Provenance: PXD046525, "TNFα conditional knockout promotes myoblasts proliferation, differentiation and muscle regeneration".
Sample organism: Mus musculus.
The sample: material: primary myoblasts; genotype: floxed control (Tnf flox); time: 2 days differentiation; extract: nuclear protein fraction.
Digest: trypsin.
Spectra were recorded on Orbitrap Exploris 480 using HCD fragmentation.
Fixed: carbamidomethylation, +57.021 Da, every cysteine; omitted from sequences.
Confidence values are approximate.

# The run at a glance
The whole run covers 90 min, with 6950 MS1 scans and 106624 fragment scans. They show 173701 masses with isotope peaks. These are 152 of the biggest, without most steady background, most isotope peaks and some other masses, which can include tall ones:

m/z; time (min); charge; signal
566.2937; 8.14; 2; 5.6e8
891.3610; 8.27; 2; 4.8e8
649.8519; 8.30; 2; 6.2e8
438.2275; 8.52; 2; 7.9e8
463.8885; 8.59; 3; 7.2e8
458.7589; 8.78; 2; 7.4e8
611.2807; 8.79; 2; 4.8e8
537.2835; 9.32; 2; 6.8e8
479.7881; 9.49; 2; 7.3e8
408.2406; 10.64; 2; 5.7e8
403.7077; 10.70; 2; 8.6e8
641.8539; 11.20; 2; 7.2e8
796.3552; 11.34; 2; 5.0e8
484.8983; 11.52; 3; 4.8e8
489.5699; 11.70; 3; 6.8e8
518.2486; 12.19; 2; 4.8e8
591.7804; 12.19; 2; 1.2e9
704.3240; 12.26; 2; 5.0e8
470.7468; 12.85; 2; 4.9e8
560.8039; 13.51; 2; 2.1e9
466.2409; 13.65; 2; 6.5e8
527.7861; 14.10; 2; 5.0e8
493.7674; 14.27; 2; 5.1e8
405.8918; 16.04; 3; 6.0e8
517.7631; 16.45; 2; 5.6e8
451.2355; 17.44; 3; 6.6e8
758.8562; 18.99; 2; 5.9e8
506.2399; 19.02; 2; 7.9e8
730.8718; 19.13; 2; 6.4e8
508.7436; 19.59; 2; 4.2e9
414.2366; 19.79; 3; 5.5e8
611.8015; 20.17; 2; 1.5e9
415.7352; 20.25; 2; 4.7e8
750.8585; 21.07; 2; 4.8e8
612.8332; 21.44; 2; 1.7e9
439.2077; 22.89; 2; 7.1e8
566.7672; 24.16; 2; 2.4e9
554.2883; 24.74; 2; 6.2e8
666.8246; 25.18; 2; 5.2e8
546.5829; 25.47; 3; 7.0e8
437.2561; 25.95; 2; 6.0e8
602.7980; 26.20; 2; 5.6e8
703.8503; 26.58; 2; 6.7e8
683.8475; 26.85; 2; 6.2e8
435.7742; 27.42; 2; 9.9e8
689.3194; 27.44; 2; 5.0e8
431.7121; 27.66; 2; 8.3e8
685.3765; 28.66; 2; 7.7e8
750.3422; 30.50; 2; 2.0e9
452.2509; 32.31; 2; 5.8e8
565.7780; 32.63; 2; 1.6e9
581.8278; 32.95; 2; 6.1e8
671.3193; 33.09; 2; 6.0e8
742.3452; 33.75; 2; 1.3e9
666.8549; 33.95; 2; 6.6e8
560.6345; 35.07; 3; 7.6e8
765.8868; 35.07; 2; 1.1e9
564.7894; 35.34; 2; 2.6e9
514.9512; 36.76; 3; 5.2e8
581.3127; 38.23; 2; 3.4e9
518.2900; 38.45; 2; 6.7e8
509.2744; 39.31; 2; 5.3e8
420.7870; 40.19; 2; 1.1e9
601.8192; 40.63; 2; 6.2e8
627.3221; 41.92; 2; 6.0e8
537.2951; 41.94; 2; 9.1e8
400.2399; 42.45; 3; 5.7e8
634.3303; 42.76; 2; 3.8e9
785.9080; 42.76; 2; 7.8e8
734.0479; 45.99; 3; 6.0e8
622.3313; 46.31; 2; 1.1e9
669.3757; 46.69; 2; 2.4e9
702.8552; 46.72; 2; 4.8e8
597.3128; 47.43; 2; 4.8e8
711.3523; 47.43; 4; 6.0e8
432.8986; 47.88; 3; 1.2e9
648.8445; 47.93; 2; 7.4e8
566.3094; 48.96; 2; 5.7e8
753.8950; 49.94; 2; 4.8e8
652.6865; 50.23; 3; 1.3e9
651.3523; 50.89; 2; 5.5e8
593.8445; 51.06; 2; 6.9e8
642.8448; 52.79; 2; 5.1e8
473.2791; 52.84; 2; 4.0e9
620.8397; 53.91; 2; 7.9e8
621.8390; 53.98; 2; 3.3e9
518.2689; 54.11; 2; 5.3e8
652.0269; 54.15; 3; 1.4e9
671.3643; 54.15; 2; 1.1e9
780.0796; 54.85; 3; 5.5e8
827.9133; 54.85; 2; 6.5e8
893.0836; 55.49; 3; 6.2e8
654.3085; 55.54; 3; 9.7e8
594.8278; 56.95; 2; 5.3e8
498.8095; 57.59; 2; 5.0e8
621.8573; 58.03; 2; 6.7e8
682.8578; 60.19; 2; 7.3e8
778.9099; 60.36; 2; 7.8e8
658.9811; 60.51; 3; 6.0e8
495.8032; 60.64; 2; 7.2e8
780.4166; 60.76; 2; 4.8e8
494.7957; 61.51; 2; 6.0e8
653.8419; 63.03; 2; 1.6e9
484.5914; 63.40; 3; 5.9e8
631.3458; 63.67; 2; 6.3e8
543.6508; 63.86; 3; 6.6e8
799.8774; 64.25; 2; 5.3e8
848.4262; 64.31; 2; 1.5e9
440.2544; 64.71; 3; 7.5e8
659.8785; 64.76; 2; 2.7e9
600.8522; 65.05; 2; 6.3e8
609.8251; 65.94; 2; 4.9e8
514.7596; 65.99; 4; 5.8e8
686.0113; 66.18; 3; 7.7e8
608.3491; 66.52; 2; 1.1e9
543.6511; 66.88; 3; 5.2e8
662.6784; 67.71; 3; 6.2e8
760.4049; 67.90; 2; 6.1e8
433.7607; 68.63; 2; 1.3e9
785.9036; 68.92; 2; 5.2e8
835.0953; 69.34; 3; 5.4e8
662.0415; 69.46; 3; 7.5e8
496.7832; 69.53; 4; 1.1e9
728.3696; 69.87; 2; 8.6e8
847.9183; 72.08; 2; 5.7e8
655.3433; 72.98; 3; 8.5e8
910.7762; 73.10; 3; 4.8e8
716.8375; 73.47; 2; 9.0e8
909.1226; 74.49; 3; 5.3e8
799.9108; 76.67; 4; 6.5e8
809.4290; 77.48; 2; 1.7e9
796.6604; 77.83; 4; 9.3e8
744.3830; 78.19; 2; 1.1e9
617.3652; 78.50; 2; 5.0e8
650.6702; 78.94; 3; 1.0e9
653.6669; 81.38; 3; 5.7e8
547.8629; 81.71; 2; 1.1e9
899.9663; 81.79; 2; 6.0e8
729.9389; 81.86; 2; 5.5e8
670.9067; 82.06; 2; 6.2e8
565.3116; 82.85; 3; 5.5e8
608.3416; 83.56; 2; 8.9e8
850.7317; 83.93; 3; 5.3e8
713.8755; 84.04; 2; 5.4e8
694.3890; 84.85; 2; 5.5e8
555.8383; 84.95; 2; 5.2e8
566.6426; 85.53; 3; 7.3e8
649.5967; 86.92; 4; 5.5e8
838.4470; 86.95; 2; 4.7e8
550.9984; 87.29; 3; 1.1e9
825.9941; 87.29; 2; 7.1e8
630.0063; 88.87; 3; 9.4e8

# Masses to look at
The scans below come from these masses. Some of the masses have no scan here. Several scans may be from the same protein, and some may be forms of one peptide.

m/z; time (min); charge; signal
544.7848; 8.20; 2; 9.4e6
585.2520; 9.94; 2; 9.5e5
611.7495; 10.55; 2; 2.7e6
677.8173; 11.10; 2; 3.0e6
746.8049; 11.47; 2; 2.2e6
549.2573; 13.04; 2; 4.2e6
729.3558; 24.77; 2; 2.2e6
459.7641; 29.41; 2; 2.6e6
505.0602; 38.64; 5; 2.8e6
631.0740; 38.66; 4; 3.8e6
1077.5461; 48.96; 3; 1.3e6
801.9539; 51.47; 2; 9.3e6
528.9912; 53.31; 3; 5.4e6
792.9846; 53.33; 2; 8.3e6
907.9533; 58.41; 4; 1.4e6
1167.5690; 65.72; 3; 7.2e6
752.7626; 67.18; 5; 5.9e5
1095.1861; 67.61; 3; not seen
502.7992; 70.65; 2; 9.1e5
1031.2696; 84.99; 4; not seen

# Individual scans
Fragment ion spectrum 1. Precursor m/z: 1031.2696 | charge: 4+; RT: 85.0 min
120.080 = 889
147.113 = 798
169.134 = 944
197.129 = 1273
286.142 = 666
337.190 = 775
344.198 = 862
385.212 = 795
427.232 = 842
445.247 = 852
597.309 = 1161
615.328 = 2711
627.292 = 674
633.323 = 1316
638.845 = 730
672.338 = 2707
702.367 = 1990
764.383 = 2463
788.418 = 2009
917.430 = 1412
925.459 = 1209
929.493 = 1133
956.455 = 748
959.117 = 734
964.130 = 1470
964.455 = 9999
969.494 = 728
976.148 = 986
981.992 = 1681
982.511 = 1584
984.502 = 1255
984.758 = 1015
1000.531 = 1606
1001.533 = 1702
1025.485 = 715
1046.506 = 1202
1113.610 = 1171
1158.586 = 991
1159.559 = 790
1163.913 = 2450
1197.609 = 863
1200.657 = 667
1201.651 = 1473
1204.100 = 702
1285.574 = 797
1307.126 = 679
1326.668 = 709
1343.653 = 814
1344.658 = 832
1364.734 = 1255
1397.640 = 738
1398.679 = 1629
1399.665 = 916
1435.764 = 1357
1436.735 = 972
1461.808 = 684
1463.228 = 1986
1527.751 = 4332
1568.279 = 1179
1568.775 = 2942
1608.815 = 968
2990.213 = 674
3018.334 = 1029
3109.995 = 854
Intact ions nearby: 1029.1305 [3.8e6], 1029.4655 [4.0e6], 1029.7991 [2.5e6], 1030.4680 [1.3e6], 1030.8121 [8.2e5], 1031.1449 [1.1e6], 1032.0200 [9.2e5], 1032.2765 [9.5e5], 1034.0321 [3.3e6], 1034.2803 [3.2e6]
Fragment annotation: 120.080 immonium F, 147.113 y(1), 286.142 b(3), 344.198 internal PVF, 385.212 b(4), 445.247 internal TPVF, 633.323 b(6), 672.338 y(12)++, 764.383 y(14)++, 788.418 y(7), 969.494 b(10)-H2O, 1046.506 y(9), 1159.559 b(22)-NH3++, 1163.913 y(32)+++, 1197.609 y(33)+++, 1307.126 y(23)++, 1326.668 y(12)-NH3, 1343.653 y(12), 1344.658 y(12) isotope, 1463.228 y(26)++, 1527.751 y(14), 1568.279 y(28)++, 1568.775 y(28)++ isotope
ID: STPVFTPGSLPIPSQPEFSHDIFIPSPSLEEPSDDVKK (0.90)

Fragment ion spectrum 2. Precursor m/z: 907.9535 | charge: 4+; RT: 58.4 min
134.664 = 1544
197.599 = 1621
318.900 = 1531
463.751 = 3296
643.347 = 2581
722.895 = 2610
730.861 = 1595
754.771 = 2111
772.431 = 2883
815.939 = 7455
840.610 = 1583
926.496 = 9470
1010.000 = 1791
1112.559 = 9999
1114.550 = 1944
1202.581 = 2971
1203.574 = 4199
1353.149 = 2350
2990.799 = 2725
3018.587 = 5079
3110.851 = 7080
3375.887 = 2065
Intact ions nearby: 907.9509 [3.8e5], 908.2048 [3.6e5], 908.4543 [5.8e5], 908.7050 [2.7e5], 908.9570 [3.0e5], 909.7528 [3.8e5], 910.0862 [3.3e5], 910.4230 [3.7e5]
Fragment annotation: 463.751 y(8)++, 643.347 y(5), 722.895 b(15)++, 772.431 b(16)++, 815.939 b(17)++, 926.496 y(8), 1112.559 y(10), 1202.581 b(24)++
ID: KSATVKPGTVGAAEFVSPCETGDNIGEPSVLEEPR (0.60)

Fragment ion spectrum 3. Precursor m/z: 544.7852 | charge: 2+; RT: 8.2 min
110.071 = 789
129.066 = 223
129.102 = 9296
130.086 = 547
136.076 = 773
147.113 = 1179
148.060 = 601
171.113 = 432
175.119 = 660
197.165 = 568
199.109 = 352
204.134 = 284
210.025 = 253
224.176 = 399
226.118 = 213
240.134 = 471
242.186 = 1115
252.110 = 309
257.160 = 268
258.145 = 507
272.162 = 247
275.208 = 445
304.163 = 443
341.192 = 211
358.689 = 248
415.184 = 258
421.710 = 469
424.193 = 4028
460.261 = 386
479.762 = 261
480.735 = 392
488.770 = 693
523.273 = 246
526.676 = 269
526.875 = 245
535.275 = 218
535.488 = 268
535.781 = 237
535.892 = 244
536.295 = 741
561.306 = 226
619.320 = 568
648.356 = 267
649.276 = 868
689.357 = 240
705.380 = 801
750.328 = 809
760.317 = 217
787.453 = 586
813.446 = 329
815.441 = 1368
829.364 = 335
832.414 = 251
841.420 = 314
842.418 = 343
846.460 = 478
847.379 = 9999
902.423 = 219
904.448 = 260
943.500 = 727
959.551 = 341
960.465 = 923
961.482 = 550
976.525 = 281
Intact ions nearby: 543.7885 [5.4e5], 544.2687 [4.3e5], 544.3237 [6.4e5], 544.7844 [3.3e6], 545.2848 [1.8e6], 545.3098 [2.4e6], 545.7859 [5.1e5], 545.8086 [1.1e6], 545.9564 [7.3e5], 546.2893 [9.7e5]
Fragment annotation: 171.113 internal PT-CO, 175.119 y(1), 199.109 internal PT, 224.176 b(2)-H2O, 242.186 b(2), 304.163 y(2), 415.184 y(7)-H2O++, 424.193 y(7)++, 480.735 y(8)++, 535.781 prec-H2O++, 649.276 y(5), 750.328 y(6), 829.364 y(7)-H2O, 847.379 y(7), 960.465 y(8)
ID: KLPTSEEER (0.99)

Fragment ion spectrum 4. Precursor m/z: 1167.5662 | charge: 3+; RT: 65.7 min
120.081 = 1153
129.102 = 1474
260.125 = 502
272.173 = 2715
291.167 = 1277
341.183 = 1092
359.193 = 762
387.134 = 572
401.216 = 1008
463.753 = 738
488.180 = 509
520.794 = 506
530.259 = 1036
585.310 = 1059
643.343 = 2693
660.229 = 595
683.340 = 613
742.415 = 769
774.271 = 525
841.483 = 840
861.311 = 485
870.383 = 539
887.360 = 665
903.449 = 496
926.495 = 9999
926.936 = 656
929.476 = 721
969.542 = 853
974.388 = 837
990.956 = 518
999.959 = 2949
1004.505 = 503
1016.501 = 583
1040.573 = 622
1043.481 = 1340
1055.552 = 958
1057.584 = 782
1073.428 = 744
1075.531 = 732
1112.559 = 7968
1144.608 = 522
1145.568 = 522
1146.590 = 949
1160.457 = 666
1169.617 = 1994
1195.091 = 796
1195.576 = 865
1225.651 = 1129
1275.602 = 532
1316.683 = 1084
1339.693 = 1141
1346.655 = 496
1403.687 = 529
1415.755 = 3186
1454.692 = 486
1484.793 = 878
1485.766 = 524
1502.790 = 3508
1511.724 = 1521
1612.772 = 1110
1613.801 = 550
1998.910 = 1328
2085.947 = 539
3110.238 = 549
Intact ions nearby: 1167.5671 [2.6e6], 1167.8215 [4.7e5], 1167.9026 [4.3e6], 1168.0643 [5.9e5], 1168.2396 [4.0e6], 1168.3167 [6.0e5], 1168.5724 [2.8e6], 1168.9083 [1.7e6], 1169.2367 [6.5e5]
Fragment annotation: 120.081 immonium F, 260.125 b(3), 272.173 y(2), 341.183 b(4)-H2O, 359.193 b(4), 387.134 internal PCE, 401.216 y(3), 463.753 y(8)++, 488.180 internal PCET, 520.794 b(12)++, 530.259 y(4), 585.310 b(13)++, 643.343 y(5), 660.229 internal PCETGD, 742.415 b(8), 841.483 b(9), 926.495 y(8), 969.542 b(11), 990.956 y(18)-H2O++, 999.959 y(18)++, 1040.573 b(12), 1043.481 y(19)++, 1055.552 y(9), 1112.559 y(10), 1169.617 b(13), 1195.091 b(24)++, 1225.651 y(11), 1316.683 b(14), 1339.693 y(12), 1415.755 b(15), 1484.793 b(16)-H2O, 1485.766 b(16)-NH3, 1502.790 b(16), 1511.724 y(14), 1612.772 y(15), 1998.910 y(18), 2085.947 y(19)
ID: SATVKPGTVGAAEFVSPCETGDNIGEPSVLEEPR (0.99)

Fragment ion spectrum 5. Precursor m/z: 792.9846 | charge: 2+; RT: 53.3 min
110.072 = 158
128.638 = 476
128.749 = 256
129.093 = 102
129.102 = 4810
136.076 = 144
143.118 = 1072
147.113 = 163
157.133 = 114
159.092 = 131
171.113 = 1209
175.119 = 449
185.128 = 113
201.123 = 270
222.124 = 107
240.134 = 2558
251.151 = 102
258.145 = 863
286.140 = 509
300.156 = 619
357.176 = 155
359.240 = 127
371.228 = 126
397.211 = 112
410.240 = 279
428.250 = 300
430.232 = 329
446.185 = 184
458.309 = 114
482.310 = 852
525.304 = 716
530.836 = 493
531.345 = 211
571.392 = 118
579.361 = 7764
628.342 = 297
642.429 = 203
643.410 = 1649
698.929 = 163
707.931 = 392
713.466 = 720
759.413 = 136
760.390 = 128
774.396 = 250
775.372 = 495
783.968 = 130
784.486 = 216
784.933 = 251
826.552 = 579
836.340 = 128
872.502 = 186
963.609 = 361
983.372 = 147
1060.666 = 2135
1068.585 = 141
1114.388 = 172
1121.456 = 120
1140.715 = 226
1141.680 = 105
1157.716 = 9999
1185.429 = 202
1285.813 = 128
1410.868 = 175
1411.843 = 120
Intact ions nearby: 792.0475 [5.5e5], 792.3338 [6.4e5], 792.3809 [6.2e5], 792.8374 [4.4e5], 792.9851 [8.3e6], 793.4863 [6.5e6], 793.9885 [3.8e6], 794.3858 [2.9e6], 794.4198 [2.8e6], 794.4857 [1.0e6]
Fragment annotation: 110.072 immonium H, 143.118 a(2), 157.133 internal LA-CO, 171.113 b(2), 175.119 y(1), 185.128 internal LA, 240.134 internal EK-H2O, 251.151 internal HL, 258.145 internal EK, 300.156 b(3), 359.240 y(3), 371.228 internal LEK, 410.240 b(4)-H2O, 428.250 b(4), 458.309 y(4), 482.310 y(9)++, 525.304 b(5), 530.836 y(10)++, 571.392 y(5), 579.361 y(11)++, 642.429 y(6), 643.410 y(12)++, 698.929 y(13)-H2O++, 707.931 y(13)++, 713.466 y(7), 759.413 b(7), 826.552 y(8), 872.502 b(8), 963.609 y(9), 1060.666 y(10), 1157.716 y(11), 1285.813 y(12)
ID: GLEKPPHLAALVLAR (0.99)

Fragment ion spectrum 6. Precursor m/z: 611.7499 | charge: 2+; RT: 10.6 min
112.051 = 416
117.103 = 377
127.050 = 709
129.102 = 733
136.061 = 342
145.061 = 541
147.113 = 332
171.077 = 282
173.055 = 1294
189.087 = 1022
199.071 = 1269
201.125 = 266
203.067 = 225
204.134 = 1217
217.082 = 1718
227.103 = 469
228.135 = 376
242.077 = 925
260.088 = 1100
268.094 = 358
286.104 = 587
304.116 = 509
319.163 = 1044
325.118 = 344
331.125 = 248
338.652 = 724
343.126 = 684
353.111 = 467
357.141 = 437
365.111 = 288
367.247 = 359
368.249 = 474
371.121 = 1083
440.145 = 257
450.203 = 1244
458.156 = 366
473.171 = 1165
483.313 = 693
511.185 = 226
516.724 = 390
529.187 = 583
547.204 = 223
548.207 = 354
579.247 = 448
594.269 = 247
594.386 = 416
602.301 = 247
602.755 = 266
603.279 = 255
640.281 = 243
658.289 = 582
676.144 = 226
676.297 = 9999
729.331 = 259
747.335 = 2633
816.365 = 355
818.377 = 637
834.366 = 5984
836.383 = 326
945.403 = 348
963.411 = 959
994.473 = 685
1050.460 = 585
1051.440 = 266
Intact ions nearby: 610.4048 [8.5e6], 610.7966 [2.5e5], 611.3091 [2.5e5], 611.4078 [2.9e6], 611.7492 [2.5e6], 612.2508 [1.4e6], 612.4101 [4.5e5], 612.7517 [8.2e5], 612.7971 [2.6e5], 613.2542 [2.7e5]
Fragment annotation: 129.102 y(1)-H2O, 145.061 a(2), 147.113 y(1), 173.055 b(2), 189.087 internal SE-CO, 199.071 internal SE-H2O, 203.067 internal DS, 204.134 y(2), 217.082 internal SE, 227.103 internal PE, 242.077 b(3)-H2O, 260.088 b(3), 286.104 internal SES-H2O, 304.116 internal SES, 319.163 y(3), 338.652 y(6)++, 371.121 b(4)-H2O, 450.203 y(4), 458.156 b(5)-H2O, 473.171 internal PEMD, 516.724 y(10)-H2O++, 529.187 b(6)-H2O, 547.204 b(6), 579.247 y(5), 658.289 y(6)-H2O, 676.297 y(6), 729.331 y(7)-H2O, 747.335 y(7), 816.365 y(8)-H2O, 834.366 y(8), 945.403 y(9)-H2O, 963.411 y(9)
ID: GDSESAPEMDGK (0.99)

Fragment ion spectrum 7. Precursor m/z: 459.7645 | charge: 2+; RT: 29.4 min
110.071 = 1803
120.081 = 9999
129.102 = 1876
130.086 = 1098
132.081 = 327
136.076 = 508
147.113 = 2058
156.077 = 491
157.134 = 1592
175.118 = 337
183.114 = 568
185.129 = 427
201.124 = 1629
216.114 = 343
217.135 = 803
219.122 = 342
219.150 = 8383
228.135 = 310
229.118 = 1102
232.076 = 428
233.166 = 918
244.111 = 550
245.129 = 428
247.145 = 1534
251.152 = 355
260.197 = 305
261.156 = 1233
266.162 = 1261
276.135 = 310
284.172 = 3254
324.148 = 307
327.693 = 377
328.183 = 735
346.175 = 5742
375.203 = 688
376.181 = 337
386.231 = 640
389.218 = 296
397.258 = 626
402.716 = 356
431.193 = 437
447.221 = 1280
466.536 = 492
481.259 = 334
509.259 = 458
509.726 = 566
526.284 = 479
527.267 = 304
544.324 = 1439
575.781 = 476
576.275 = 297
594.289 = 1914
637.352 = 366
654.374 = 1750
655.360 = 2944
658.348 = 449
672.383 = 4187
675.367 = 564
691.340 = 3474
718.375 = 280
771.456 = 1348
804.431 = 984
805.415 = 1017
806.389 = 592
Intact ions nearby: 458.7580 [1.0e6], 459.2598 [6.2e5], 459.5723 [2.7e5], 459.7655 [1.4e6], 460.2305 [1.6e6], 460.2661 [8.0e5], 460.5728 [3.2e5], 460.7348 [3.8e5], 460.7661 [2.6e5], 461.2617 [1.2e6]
Fragment annotation: 110.071 immonium H, 120.081 immonium F, 129.102 y(1)-H2O, 130.086 y(1)-NH3, 147.113 y(1), 219.150 a(2), 228.135 internal VQ, 247.145 b(2), 251.152 internal IH, 266.162 y(2)-H2O, 276.135 internal QF, 284.172 y(2), 328.183 y(5)-NH3++, 375.203 b(3), 386.231 y(6)++, 389.218 internal QFI, 397.258 y(3), 544.324 y(4), 655.360 y(5)-NH3, 672.383 y(5), 771.456 y(6)
ID: FVQFIHK (0.99)
Another precursor seems to contribute: LDPFADGGK (2+, m/z 460.23): 229.118 b(2), 261.156 y(3), 376.181 y(4), 447.221 y(5), 594.289 y(6), 691.340 y(7)

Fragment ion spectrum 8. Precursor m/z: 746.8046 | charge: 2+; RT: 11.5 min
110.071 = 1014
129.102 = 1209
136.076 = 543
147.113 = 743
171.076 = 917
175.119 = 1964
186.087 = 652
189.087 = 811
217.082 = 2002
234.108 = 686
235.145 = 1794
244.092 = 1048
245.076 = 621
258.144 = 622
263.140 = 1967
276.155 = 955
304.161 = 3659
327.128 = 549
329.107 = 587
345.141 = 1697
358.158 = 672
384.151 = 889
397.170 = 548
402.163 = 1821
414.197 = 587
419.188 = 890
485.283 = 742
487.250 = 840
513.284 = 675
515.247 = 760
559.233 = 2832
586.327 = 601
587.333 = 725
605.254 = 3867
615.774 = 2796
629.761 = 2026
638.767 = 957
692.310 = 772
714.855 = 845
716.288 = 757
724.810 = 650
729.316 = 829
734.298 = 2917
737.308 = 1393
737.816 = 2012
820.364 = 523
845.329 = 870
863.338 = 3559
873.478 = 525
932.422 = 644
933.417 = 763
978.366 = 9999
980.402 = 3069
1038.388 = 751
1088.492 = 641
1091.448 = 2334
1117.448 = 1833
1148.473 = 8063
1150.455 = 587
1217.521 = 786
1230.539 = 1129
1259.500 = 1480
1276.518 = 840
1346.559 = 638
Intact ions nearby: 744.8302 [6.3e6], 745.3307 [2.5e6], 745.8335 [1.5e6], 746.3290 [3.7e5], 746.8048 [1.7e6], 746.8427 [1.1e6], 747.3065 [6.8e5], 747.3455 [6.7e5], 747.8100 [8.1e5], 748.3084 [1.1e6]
Fragment annotation: 175.119 y(1), 186.087 internal QG, 189.087 a(2), 217.082 b(2), 244.092 internal DQ, 245.076 internal DE, 304.161 y(2), 327.128 b(3)-H2O, 345.141 b(3), 358.158 internal LDE, 384.151 b(4)-H2O, 402.163 b(4), 414.197 internal DQGL, 419.188 y(3), 487.250 a(5), 515.247 b(5), 605.254 y(5), 629.761 y(11)-H2O++, 638.767 y(11)++, 716.288 y(6)-H2O, 734.298 y(6), 845.329 y(7)-H2O, 863.338 y(7), 978.366 y(8), 1091.448 y(9), 1148.473 y(10), 1259.500 y(11)-NH3, 1276.518 y(11)
ID: TDQGLDEEGEDER (0.99)
Another precursor seems to contribute: YVLHCQGTEEEK (2+, m/z 746.84): 147.113 y(1), 263.140 b(2), 276.155 y(2), 513.284 b(4), 692.310 y(6), 820.364 y(7), 980.402 y(8), 1217.521 b(10), 1230.539 y(10)

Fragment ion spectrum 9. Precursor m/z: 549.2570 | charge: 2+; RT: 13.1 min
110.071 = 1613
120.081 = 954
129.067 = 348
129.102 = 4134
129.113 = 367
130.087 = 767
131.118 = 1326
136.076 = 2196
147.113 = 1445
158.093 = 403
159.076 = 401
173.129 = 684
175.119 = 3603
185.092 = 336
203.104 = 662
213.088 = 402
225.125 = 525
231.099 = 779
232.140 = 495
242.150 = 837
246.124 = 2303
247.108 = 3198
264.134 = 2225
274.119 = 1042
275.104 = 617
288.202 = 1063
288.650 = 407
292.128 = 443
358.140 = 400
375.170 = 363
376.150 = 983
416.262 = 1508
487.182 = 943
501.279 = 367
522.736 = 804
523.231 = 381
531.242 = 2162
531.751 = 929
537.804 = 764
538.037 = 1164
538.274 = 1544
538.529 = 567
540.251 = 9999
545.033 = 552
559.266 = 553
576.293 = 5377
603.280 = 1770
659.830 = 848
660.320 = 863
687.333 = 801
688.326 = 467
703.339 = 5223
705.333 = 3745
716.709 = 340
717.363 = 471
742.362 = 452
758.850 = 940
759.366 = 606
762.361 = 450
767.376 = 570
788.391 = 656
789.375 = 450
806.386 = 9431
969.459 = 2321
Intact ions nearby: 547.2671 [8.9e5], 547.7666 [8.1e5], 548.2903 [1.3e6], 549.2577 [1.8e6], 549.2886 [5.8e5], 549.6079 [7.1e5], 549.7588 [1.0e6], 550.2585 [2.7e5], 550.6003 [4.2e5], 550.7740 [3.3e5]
Fragment annotation: 129.113 immonium R, 136.076 immonium Y, 158.093 y(1)-NH3, 175.119 y(1), 203.104 internal TE-CO, 213.088 internal TE-H2O, 231.099 internal TE, 242.150 internal QL, 264.134 a(2), 274.119 b(2)-H2O, 275.104 b(2)-NH3, 288.202 y(2), 288.650 y(4)++, 292.128 b(2), 375.170 b(3)-H2O, 376.150 b(3)-NH3, 416.262 y(3), 540.251 prec-H2O++, 559.266 y(4)-NH3, 576.293 y(4), 687.333 y(5)-H2O, 705.333 y(5), 806.386 y(6), 969.459 y(7)
ID: QYTECQLR (0.99)

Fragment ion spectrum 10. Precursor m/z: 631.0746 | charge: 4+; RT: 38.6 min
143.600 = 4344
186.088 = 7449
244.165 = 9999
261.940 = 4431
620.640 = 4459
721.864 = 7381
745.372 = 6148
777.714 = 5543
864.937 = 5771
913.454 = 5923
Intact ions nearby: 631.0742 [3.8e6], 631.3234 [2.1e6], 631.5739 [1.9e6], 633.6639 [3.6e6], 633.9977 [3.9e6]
Fragment annotation: 186.088 b(2), 244.165 y(2), 721.864 y(12)++, 864.937 y(15)++, 913.454 y(16)++
ID: ANLLHFPSAQEEDKERPDVTPK (0.60)

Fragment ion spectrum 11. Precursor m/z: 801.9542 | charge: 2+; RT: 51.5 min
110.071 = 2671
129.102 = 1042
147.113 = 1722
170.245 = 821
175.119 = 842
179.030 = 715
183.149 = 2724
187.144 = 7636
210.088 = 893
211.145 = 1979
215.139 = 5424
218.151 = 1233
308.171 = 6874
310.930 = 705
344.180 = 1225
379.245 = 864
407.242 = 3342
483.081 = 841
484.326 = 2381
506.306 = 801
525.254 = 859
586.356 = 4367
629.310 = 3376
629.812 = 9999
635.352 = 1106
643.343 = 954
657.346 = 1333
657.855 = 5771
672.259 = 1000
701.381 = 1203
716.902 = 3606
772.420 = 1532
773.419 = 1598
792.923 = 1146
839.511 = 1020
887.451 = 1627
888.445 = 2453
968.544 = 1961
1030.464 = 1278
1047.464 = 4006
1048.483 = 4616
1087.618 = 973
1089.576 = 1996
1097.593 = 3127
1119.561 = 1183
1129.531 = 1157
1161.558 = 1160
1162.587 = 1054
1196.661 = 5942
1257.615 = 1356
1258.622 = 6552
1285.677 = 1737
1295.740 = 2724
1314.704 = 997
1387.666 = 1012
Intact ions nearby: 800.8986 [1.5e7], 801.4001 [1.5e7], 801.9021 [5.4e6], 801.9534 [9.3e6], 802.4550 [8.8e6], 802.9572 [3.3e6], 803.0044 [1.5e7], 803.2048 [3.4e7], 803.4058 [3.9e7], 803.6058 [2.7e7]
Fragment annotation: 110.071 immonium H, 175.119 y(1), 308.171 b(3), 379.245 a(4), 407.242 b(4), 484.326 y(4), 506.306 b(5), 635.352 b(6), 716.902 y(12)++, 839.511 y(7), 968.544 y(8), 1097.593 y(9), 1119.561 b(10), 1196.661 y(10), 1295.740 y(11)
ID: GIHVVEEQNLPLVR (0.99)
Another precursor seems to contribute: TLEPICDADPSALAK (2+, m/z 800.90): 147.113 y(1), 215.139 b(2), 218.151 y(2), 344.180 b(3), 586.356 y(6), 701.381 y(7), 772.420 y(8), 887.451 y(9), 1257.615 y(12)

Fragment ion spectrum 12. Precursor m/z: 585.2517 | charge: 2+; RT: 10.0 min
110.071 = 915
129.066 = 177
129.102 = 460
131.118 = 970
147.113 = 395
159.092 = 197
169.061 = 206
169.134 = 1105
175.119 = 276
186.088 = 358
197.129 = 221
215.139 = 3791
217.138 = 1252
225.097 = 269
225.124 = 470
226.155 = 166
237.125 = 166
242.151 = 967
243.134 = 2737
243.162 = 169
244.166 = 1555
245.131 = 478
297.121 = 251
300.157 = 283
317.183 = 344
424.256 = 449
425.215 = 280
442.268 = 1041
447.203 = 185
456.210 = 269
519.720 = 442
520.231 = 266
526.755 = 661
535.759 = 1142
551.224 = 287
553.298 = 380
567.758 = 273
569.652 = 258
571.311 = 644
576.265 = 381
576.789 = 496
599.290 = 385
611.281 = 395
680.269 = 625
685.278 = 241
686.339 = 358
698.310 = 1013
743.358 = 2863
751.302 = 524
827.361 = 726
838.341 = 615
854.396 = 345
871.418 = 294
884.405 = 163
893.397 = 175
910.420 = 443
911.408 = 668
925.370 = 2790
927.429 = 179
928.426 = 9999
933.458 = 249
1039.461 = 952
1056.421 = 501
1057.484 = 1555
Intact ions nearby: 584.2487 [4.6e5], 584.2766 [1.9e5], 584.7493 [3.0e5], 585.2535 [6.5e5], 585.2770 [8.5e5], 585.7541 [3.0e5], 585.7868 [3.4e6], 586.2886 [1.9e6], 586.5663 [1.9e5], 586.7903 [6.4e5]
Fragment annotation: 175.119 y(1), 217.138 a(2), 245.131 b(2), 551.224 y(4), 680.269 y(5), 751.302 y(6), 838.341 y(7), 925.370 y(8), 1056.421 y(9)
ID: LMSSAEESCR (0.90)
Another precursor seems to contribute: LEGQGDEPTPK (2+, m/z 585.79): 147.113 y(1), 243.134 b(2), 244.166 y(2), 300.157 b(3), 442.268 y(4), 571.311 y(5), 686.339 y(6), 743.358 y(7), 871.418 y(8), 1057.484 y(10)

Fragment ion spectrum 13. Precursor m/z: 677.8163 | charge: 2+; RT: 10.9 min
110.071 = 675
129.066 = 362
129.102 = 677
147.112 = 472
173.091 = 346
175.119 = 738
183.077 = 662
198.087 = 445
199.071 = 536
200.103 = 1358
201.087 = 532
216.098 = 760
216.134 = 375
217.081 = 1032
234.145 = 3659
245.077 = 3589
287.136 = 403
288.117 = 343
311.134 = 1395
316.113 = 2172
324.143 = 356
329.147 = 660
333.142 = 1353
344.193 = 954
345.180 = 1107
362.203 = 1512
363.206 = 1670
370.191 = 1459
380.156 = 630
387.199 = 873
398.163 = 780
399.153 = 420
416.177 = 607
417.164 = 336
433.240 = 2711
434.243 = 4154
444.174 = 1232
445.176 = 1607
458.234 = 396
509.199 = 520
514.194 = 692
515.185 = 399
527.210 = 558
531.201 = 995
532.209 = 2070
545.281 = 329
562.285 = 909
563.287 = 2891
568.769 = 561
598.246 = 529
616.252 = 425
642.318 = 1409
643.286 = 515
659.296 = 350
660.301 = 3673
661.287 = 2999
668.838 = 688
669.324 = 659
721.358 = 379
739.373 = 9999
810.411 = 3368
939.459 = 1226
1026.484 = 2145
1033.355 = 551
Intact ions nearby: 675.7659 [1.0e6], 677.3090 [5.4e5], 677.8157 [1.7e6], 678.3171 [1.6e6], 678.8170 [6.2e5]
Fragment annotation: 173.091 a(2), 175.119 y(1), 183.077 b(2)-H2O, 201.087 b(2), 287.136 internal AQS, 288.117 internal SEA, 311.134 b(3)-H2O, 329.147 b(3), 370.191 y(7)++, 387.199 y(3), 398.163 b(4)-H2O, 399.153 b(4)-NH3, 416.177 b(4), 458.234 y(4), 527.210 b(5)-H2O, 568.769 y(11)-H2O++, 598.246 b(6)-H2O, 616.252 b(6), 642.318 y(6), 721.358 y(7)-H2O, 739.373 y(7), 810.411 y(8), 939.459 y(9), 1026.484 y(10)
ID: EAQSEAPPSAPDR (0.99)

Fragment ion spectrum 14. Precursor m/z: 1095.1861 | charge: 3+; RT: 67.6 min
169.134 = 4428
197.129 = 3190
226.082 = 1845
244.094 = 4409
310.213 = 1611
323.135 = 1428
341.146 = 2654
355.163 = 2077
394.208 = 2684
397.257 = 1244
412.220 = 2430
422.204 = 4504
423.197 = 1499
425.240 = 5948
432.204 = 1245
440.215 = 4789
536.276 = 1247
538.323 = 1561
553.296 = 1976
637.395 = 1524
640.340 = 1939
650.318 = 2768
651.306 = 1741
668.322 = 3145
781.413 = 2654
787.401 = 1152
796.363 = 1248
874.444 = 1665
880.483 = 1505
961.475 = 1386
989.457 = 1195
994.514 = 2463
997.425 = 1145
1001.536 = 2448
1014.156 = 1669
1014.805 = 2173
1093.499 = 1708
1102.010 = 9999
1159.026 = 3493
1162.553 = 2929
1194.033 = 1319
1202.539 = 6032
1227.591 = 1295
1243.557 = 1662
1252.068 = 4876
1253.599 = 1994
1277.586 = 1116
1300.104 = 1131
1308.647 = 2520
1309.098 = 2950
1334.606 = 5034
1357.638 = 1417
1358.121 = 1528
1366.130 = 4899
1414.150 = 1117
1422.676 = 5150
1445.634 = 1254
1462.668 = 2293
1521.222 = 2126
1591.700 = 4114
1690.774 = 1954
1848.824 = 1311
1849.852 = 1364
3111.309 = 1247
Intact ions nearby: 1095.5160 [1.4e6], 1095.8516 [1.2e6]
Fragment annotation: 169.134 internal PV-CO, 197.129 internal PV, 226.082 b(2)-H2O, 244.094 b(2), 310.213 internal PVL, 323.135 b(3)-H2O, 341.146 b(3), 355.163 internal PEQ, 394.208 y(6)++, 397.257 y(3), 412.220 a(4), 422.204 b(4)-H2O, 425.240 internal PVLD, 440.215 b(4), 536.276 b(5)-NH3, 538.323 internal PVLDI, 553.296 b(5), 637.395 internal PVLDIV, 640.340 y(5), 650.318 b(6)-H2O, 651.306 b(6)-NH3, 668.322 b(6), 781.413 b(7), 787.401 y(6), 796.363 y(14)++, 874.444 y(7), 880.483 b(8), 961.475 y(8), 1014.156 y(28)+++, 1093.499 y(20)-NH3++, 1102.010 y(20)++, 1159.026 y(21)++, 1162.553 y(10), 1194.033 y(22)-NH3++, 1202.539 y(22)++, 1243.557 y(23)-NH3++, 1252.068 y(23)++, 1277.586 y(11), 1300.104 y(24)-NH3++, 1334.606 y(12), 1357.638 y(25)-NH3++, 1366.130 y(25)++, 1414.150 y(26)-NH3++, 1422.676 y(26)++, 1445.634 y(13)-NH3, 1462.668 y(13), 1591.700 y(14), 1690.774 y(15), 1848.824 y(17)
ID: ENPVLDIVSNPEQSAVEQGDSNSSFNEHLK (0.99)

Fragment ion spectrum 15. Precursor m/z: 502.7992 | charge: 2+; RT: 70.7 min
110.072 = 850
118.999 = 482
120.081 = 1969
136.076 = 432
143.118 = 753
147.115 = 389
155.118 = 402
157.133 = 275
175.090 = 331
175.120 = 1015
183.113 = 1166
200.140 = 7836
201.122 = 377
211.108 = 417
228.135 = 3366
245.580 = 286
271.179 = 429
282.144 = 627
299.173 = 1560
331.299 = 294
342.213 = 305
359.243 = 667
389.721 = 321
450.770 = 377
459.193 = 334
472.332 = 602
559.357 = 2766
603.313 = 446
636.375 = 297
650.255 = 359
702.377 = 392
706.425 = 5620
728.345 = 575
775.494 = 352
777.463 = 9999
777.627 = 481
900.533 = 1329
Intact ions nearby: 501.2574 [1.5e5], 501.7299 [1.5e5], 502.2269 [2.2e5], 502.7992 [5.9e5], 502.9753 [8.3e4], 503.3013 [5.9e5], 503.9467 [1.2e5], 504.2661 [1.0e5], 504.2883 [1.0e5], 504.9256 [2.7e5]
Fragment annotation: 120.081 immonium F, 175.120 y(1), 183.113 internal SL-H2O, 200.140 a(2), 201.122 internal SL, 211.108 b(2)-NH3, 228.135 b(2), 271.179 a(3), 282.144 b(3)-NH3, 299.173 b(3), 342.213 y(3)-NH3, 359.243 y(3), 472.332 y(4), 559.357 y(5), 706.425 y(6), 777.463 y(7)
ID: NLAFSLALR (0.99)

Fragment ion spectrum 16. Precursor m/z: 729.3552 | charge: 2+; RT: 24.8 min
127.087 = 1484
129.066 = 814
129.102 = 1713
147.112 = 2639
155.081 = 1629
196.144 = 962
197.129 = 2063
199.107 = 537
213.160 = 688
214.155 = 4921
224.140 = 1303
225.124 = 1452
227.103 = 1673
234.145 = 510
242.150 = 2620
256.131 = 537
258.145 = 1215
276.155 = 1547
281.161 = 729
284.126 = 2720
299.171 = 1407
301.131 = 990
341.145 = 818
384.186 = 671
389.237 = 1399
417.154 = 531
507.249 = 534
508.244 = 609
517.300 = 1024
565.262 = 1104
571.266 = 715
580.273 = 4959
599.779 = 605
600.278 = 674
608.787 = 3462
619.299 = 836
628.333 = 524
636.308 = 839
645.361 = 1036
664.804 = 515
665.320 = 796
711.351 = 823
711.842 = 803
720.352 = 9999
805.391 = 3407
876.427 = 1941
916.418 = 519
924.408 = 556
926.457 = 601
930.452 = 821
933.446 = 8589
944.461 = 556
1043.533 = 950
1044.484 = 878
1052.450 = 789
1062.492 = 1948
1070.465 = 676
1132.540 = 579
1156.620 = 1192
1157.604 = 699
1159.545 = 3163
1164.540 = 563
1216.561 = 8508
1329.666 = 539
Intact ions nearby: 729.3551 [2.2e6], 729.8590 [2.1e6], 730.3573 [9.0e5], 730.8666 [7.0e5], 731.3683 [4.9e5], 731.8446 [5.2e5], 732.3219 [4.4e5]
Fragment annotation: 127.087 internal GP-CO, 129.066 internal GA, 129.102 y(1)-H2O, 147.112 y(1), 155.081 internal GP, 199.107 internal PE-CO, 214.155 a(2), 224.140 b(2)-H2O, 225.124 b(2)-NH3, 227.103 internal PE, 242.150 b(2), 258.145 y(2)-H2O, 276.155 y(2), 281.161 b(3)-H2O, 284.126 internal GPE, 299.171 b(3), 341.145 internal GPEG, 389.237 y(3), 417.154 internal CQQ, 507.249 b(5)-H2O, 508.244 b(5)-NH3, 517.300 y(4), 565.262 b(6)-NH3, 571.266 y(10)-H2O++, 580.273 y(10)++, 599.779 y(11)-H2O++, 600.278 y(11)-NH3++, 608.787 y(11)++, 628.333 y(5)-NH3, 636.308 b(7)-NH3, 645.361 y(5), 665.320 y(12)++, 720.352 prec-H2O++, 805.391 y(6), 876.427 y(7), 916.418 y(8)-NH3, 933.446 y(8), 1044.484 y(9)-H2O, 1052.450 b(10)-NH3, 1062.492 y(9), 1159.545 y(10), 1164.540 b(11)-H2O, 1216.561 y(11), 1329.666 y(12)
ID: QLGPEGACQQLEK (0.99)

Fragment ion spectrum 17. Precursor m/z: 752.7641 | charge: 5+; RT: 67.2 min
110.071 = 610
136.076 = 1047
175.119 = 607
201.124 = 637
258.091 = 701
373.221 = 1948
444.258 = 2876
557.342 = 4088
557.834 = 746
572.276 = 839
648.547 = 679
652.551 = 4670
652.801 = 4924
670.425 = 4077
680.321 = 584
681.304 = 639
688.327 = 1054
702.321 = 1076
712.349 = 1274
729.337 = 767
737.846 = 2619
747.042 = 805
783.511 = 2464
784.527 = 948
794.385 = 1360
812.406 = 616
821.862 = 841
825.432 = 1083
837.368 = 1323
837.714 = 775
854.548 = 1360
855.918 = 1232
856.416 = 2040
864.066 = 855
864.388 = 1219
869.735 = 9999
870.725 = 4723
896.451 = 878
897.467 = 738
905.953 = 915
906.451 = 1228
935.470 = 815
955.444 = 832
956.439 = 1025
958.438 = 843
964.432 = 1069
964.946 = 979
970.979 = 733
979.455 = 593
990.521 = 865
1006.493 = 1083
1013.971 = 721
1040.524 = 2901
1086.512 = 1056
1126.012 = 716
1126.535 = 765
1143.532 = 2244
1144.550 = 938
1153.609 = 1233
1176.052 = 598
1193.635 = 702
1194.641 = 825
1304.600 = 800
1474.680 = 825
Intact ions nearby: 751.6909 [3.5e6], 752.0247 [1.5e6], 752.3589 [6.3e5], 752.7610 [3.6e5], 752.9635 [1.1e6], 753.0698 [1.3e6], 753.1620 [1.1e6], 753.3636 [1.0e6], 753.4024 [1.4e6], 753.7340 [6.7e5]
Fragment annotation: 110.071 immonium H, 136.076 immonium Y, 175.119 y(1), 680.321 internal PCVSHV, 712.349 b(5), 821.862 y(13)++, 825.432 b(6), 837.368 y(20)+++, 869.735 y(21)+++, 935.470 y(7), 955.444 y(24)+++, 964.432 y(15)++, 1013.971 y(16)++, 1040.524 b(9), 1126.012 y(18)++, 1126.535 y(9)-NH3, 1153.609 b(10)
ID: KYFLCLASGIPCVSHVWVHDSCHANQLQNYR (0.90)
Another precursor seems to contribute: IDRIEESDQGPYAIILAPTR (3+, m/z 753.07): 373.221 y(3), 444.258 y(4), 557.342 y(5), 670.425 y(6), 783.511 y(7), 854.548 y(8), 1086.512 b(9), 1143.532 b(10), 1474.680 b(13)

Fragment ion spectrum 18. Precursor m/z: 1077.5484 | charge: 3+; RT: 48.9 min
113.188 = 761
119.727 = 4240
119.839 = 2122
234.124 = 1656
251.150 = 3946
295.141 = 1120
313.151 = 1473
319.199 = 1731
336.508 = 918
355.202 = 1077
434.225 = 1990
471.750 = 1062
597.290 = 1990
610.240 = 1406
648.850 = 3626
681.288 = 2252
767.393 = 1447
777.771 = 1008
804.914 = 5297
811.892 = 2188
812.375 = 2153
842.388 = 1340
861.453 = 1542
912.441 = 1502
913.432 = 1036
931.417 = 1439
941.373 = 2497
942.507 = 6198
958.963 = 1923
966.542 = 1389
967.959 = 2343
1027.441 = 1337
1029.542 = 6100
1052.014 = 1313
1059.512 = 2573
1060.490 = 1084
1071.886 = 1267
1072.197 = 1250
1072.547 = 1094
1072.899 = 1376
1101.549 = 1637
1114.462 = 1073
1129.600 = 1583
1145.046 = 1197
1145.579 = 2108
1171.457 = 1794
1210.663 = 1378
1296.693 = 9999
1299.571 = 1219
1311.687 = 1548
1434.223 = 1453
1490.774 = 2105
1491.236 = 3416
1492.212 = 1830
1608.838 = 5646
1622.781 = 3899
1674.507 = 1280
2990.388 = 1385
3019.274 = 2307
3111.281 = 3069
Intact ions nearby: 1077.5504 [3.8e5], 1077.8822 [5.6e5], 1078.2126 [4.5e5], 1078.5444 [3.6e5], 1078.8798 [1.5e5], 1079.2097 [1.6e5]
Fragment annotation: 251.150 b(2), 295.141 internal PSQ-H2O, 313.151 internal PSQ, 471.750 y(9)++, 610.240 b(5), 648.850 y(13)++, 681.288 b(6), 804.914 y(16)++, 811.892 b(14)++, 861.453 y(17)++, 941.373 b(8), 942.507 y(9), 958.963 b(17)-H2O++, 966.542 y(19)++, 967.959 b(17)++, 1029.542 y(10), 1052.014 b(19)++, 1101.549 b(20)++, 1145.046 b(21)++, 1171.457 b(10), 1296.693 y(13), 1299.571 b(11), 1608.838 y(16), 1622.781 b(14)
ID: LHDDEAMETEKPLLPSQPAVSPQASTPVSR (0.90)

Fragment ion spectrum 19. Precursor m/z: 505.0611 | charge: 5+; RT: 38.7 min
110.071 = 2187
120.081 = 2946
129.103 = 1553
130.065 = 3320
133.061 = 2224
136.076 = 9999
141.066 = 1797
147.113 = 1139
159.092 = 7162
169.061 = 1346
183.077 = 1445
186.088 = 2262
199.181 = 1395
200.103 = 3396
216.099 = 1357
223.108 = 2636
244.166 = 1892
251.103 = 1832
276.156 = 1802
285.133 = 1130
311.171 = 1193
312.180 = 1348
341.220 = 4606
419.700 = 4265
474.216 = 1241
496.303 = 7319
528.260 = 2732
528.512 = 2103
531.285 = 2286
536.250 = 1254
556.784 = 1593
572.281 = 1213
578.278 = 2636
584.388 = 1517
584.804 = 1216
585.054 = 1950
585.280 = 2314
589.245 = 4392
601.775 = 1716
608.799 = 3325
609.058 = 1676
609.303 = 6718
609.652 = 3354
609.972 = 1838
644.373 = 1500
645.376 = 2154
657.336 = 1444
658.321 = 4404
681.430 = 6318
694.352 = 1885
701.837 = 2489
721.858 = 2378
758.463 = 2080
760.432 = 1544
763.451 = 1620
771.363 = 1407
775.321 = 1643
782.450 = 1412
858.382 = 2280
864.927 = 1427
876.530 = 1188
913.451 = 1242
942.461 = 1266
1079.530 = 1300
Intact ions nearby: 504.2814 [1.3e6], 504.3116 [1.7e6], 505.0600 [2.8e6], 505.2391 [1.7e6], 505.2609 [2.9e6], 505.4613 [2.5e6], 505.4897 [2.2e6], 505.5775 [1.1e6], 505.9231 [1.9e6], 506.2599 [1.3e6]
Fragment annotation: 110.071 immonium H, 120.081 immonium F, 129.103 y(1)-H2O, 147.113 y(1), 169.061 b(2)-NH3, 186.088 b(2), 244.166 y(2), 341.220 internal NLL, 531.285 b(10)-H2O++, 609.303 y(16)+++, 657.336 y(11)++, 658.321 y(17)+++, 721.858 y(12)++, 864.927 y(15)++, 913.451 y(16)++
ID: ANLLHFPSAQEEDKERPDVTPK (0.90)

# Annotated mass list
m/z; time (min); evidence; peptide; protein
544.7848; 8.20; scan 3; KLPTSEEER; Tp53bp1
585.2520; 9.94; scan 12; LMSSAEESCR; Ints1
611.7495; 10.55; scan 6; GDSESAPEMDGK; Tp53bp1
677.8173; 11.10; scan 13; EAQSEAPPSAPDR; Tp53bp1
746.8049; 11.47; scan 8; TDQGLDEEGEDER; Ints1
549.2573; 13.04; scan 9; QYTECQLR; Tp53bp1
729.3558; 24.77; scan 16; QLGPEGACQQLEK; Tp53bp1
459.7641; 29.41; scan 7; FVQFIHK; Ints1
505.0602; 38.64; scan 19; ANLLHFPSAQEEDKERPDVTPK; Tp53bp1
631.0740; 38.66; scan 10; ANLLHFPSAQEEDKERPDVTPK (uncertain); Tp53bp1, if the peptide is right
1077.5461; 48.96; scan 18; LHDDEAMETEKPLLPSQPAVSPQASTPVSR; Tp53bp1
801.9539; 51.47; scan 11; GIHVVEEQNLPLVR; Tp53bp1
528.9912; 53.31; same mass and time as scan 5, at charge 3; GLEKPPHLAALVLAR; Cmas
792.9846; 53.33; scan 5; GLEKPPHLAALVLAR; Cmas
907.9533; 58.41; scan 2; KSATVKPGTVGAAEFVSPCETGDNIGEPSVLEEPR (uncertain); Tp53bp1, if the peptide is right
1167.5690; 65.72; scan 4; SATVKPGTVGAAEFVSPCETGDNIGEPSVLEEPR; Tp53bp1
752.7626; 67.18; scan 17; KYFLCLASGIPCVSHVWVHDSCHANQLQNYR; Tp53bp1
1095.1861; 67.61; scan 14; ENPVLDIVSNPEQSAVEQGDSNSSFNEHLK; Tp53bp1
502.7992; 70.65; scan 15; NLAFSLALR; Ints1
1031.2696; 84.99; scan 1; STPVFTPGSLPIPSQPEFSHDIFIPSPSLEEPSDDVKK; Tp53bp1

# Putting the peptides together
- Scans 1, 3, 4, 6, 9, 11, 13, 14, 16, 17, 18 and 19: 12 peptides of TP53-binding protein 1 (Tp53bp1, P70399). These scans cover residues 60-89, 248-261, 409-476, 864-876, 963-974, 1037-1071, 1666-1674, 1683-1716, 1771-1778 and 1811-1841 of its 1969 residues. Scans 2 and 10 may belong here too.
- Scans 7, 8, 12 and 15: 4 peptides of Integrator complex subunit 1 (Ints1, Q6P4S8). These scans cover residues 1964-1970, 2019-2031 and 2096-2114 of its 2195 residues.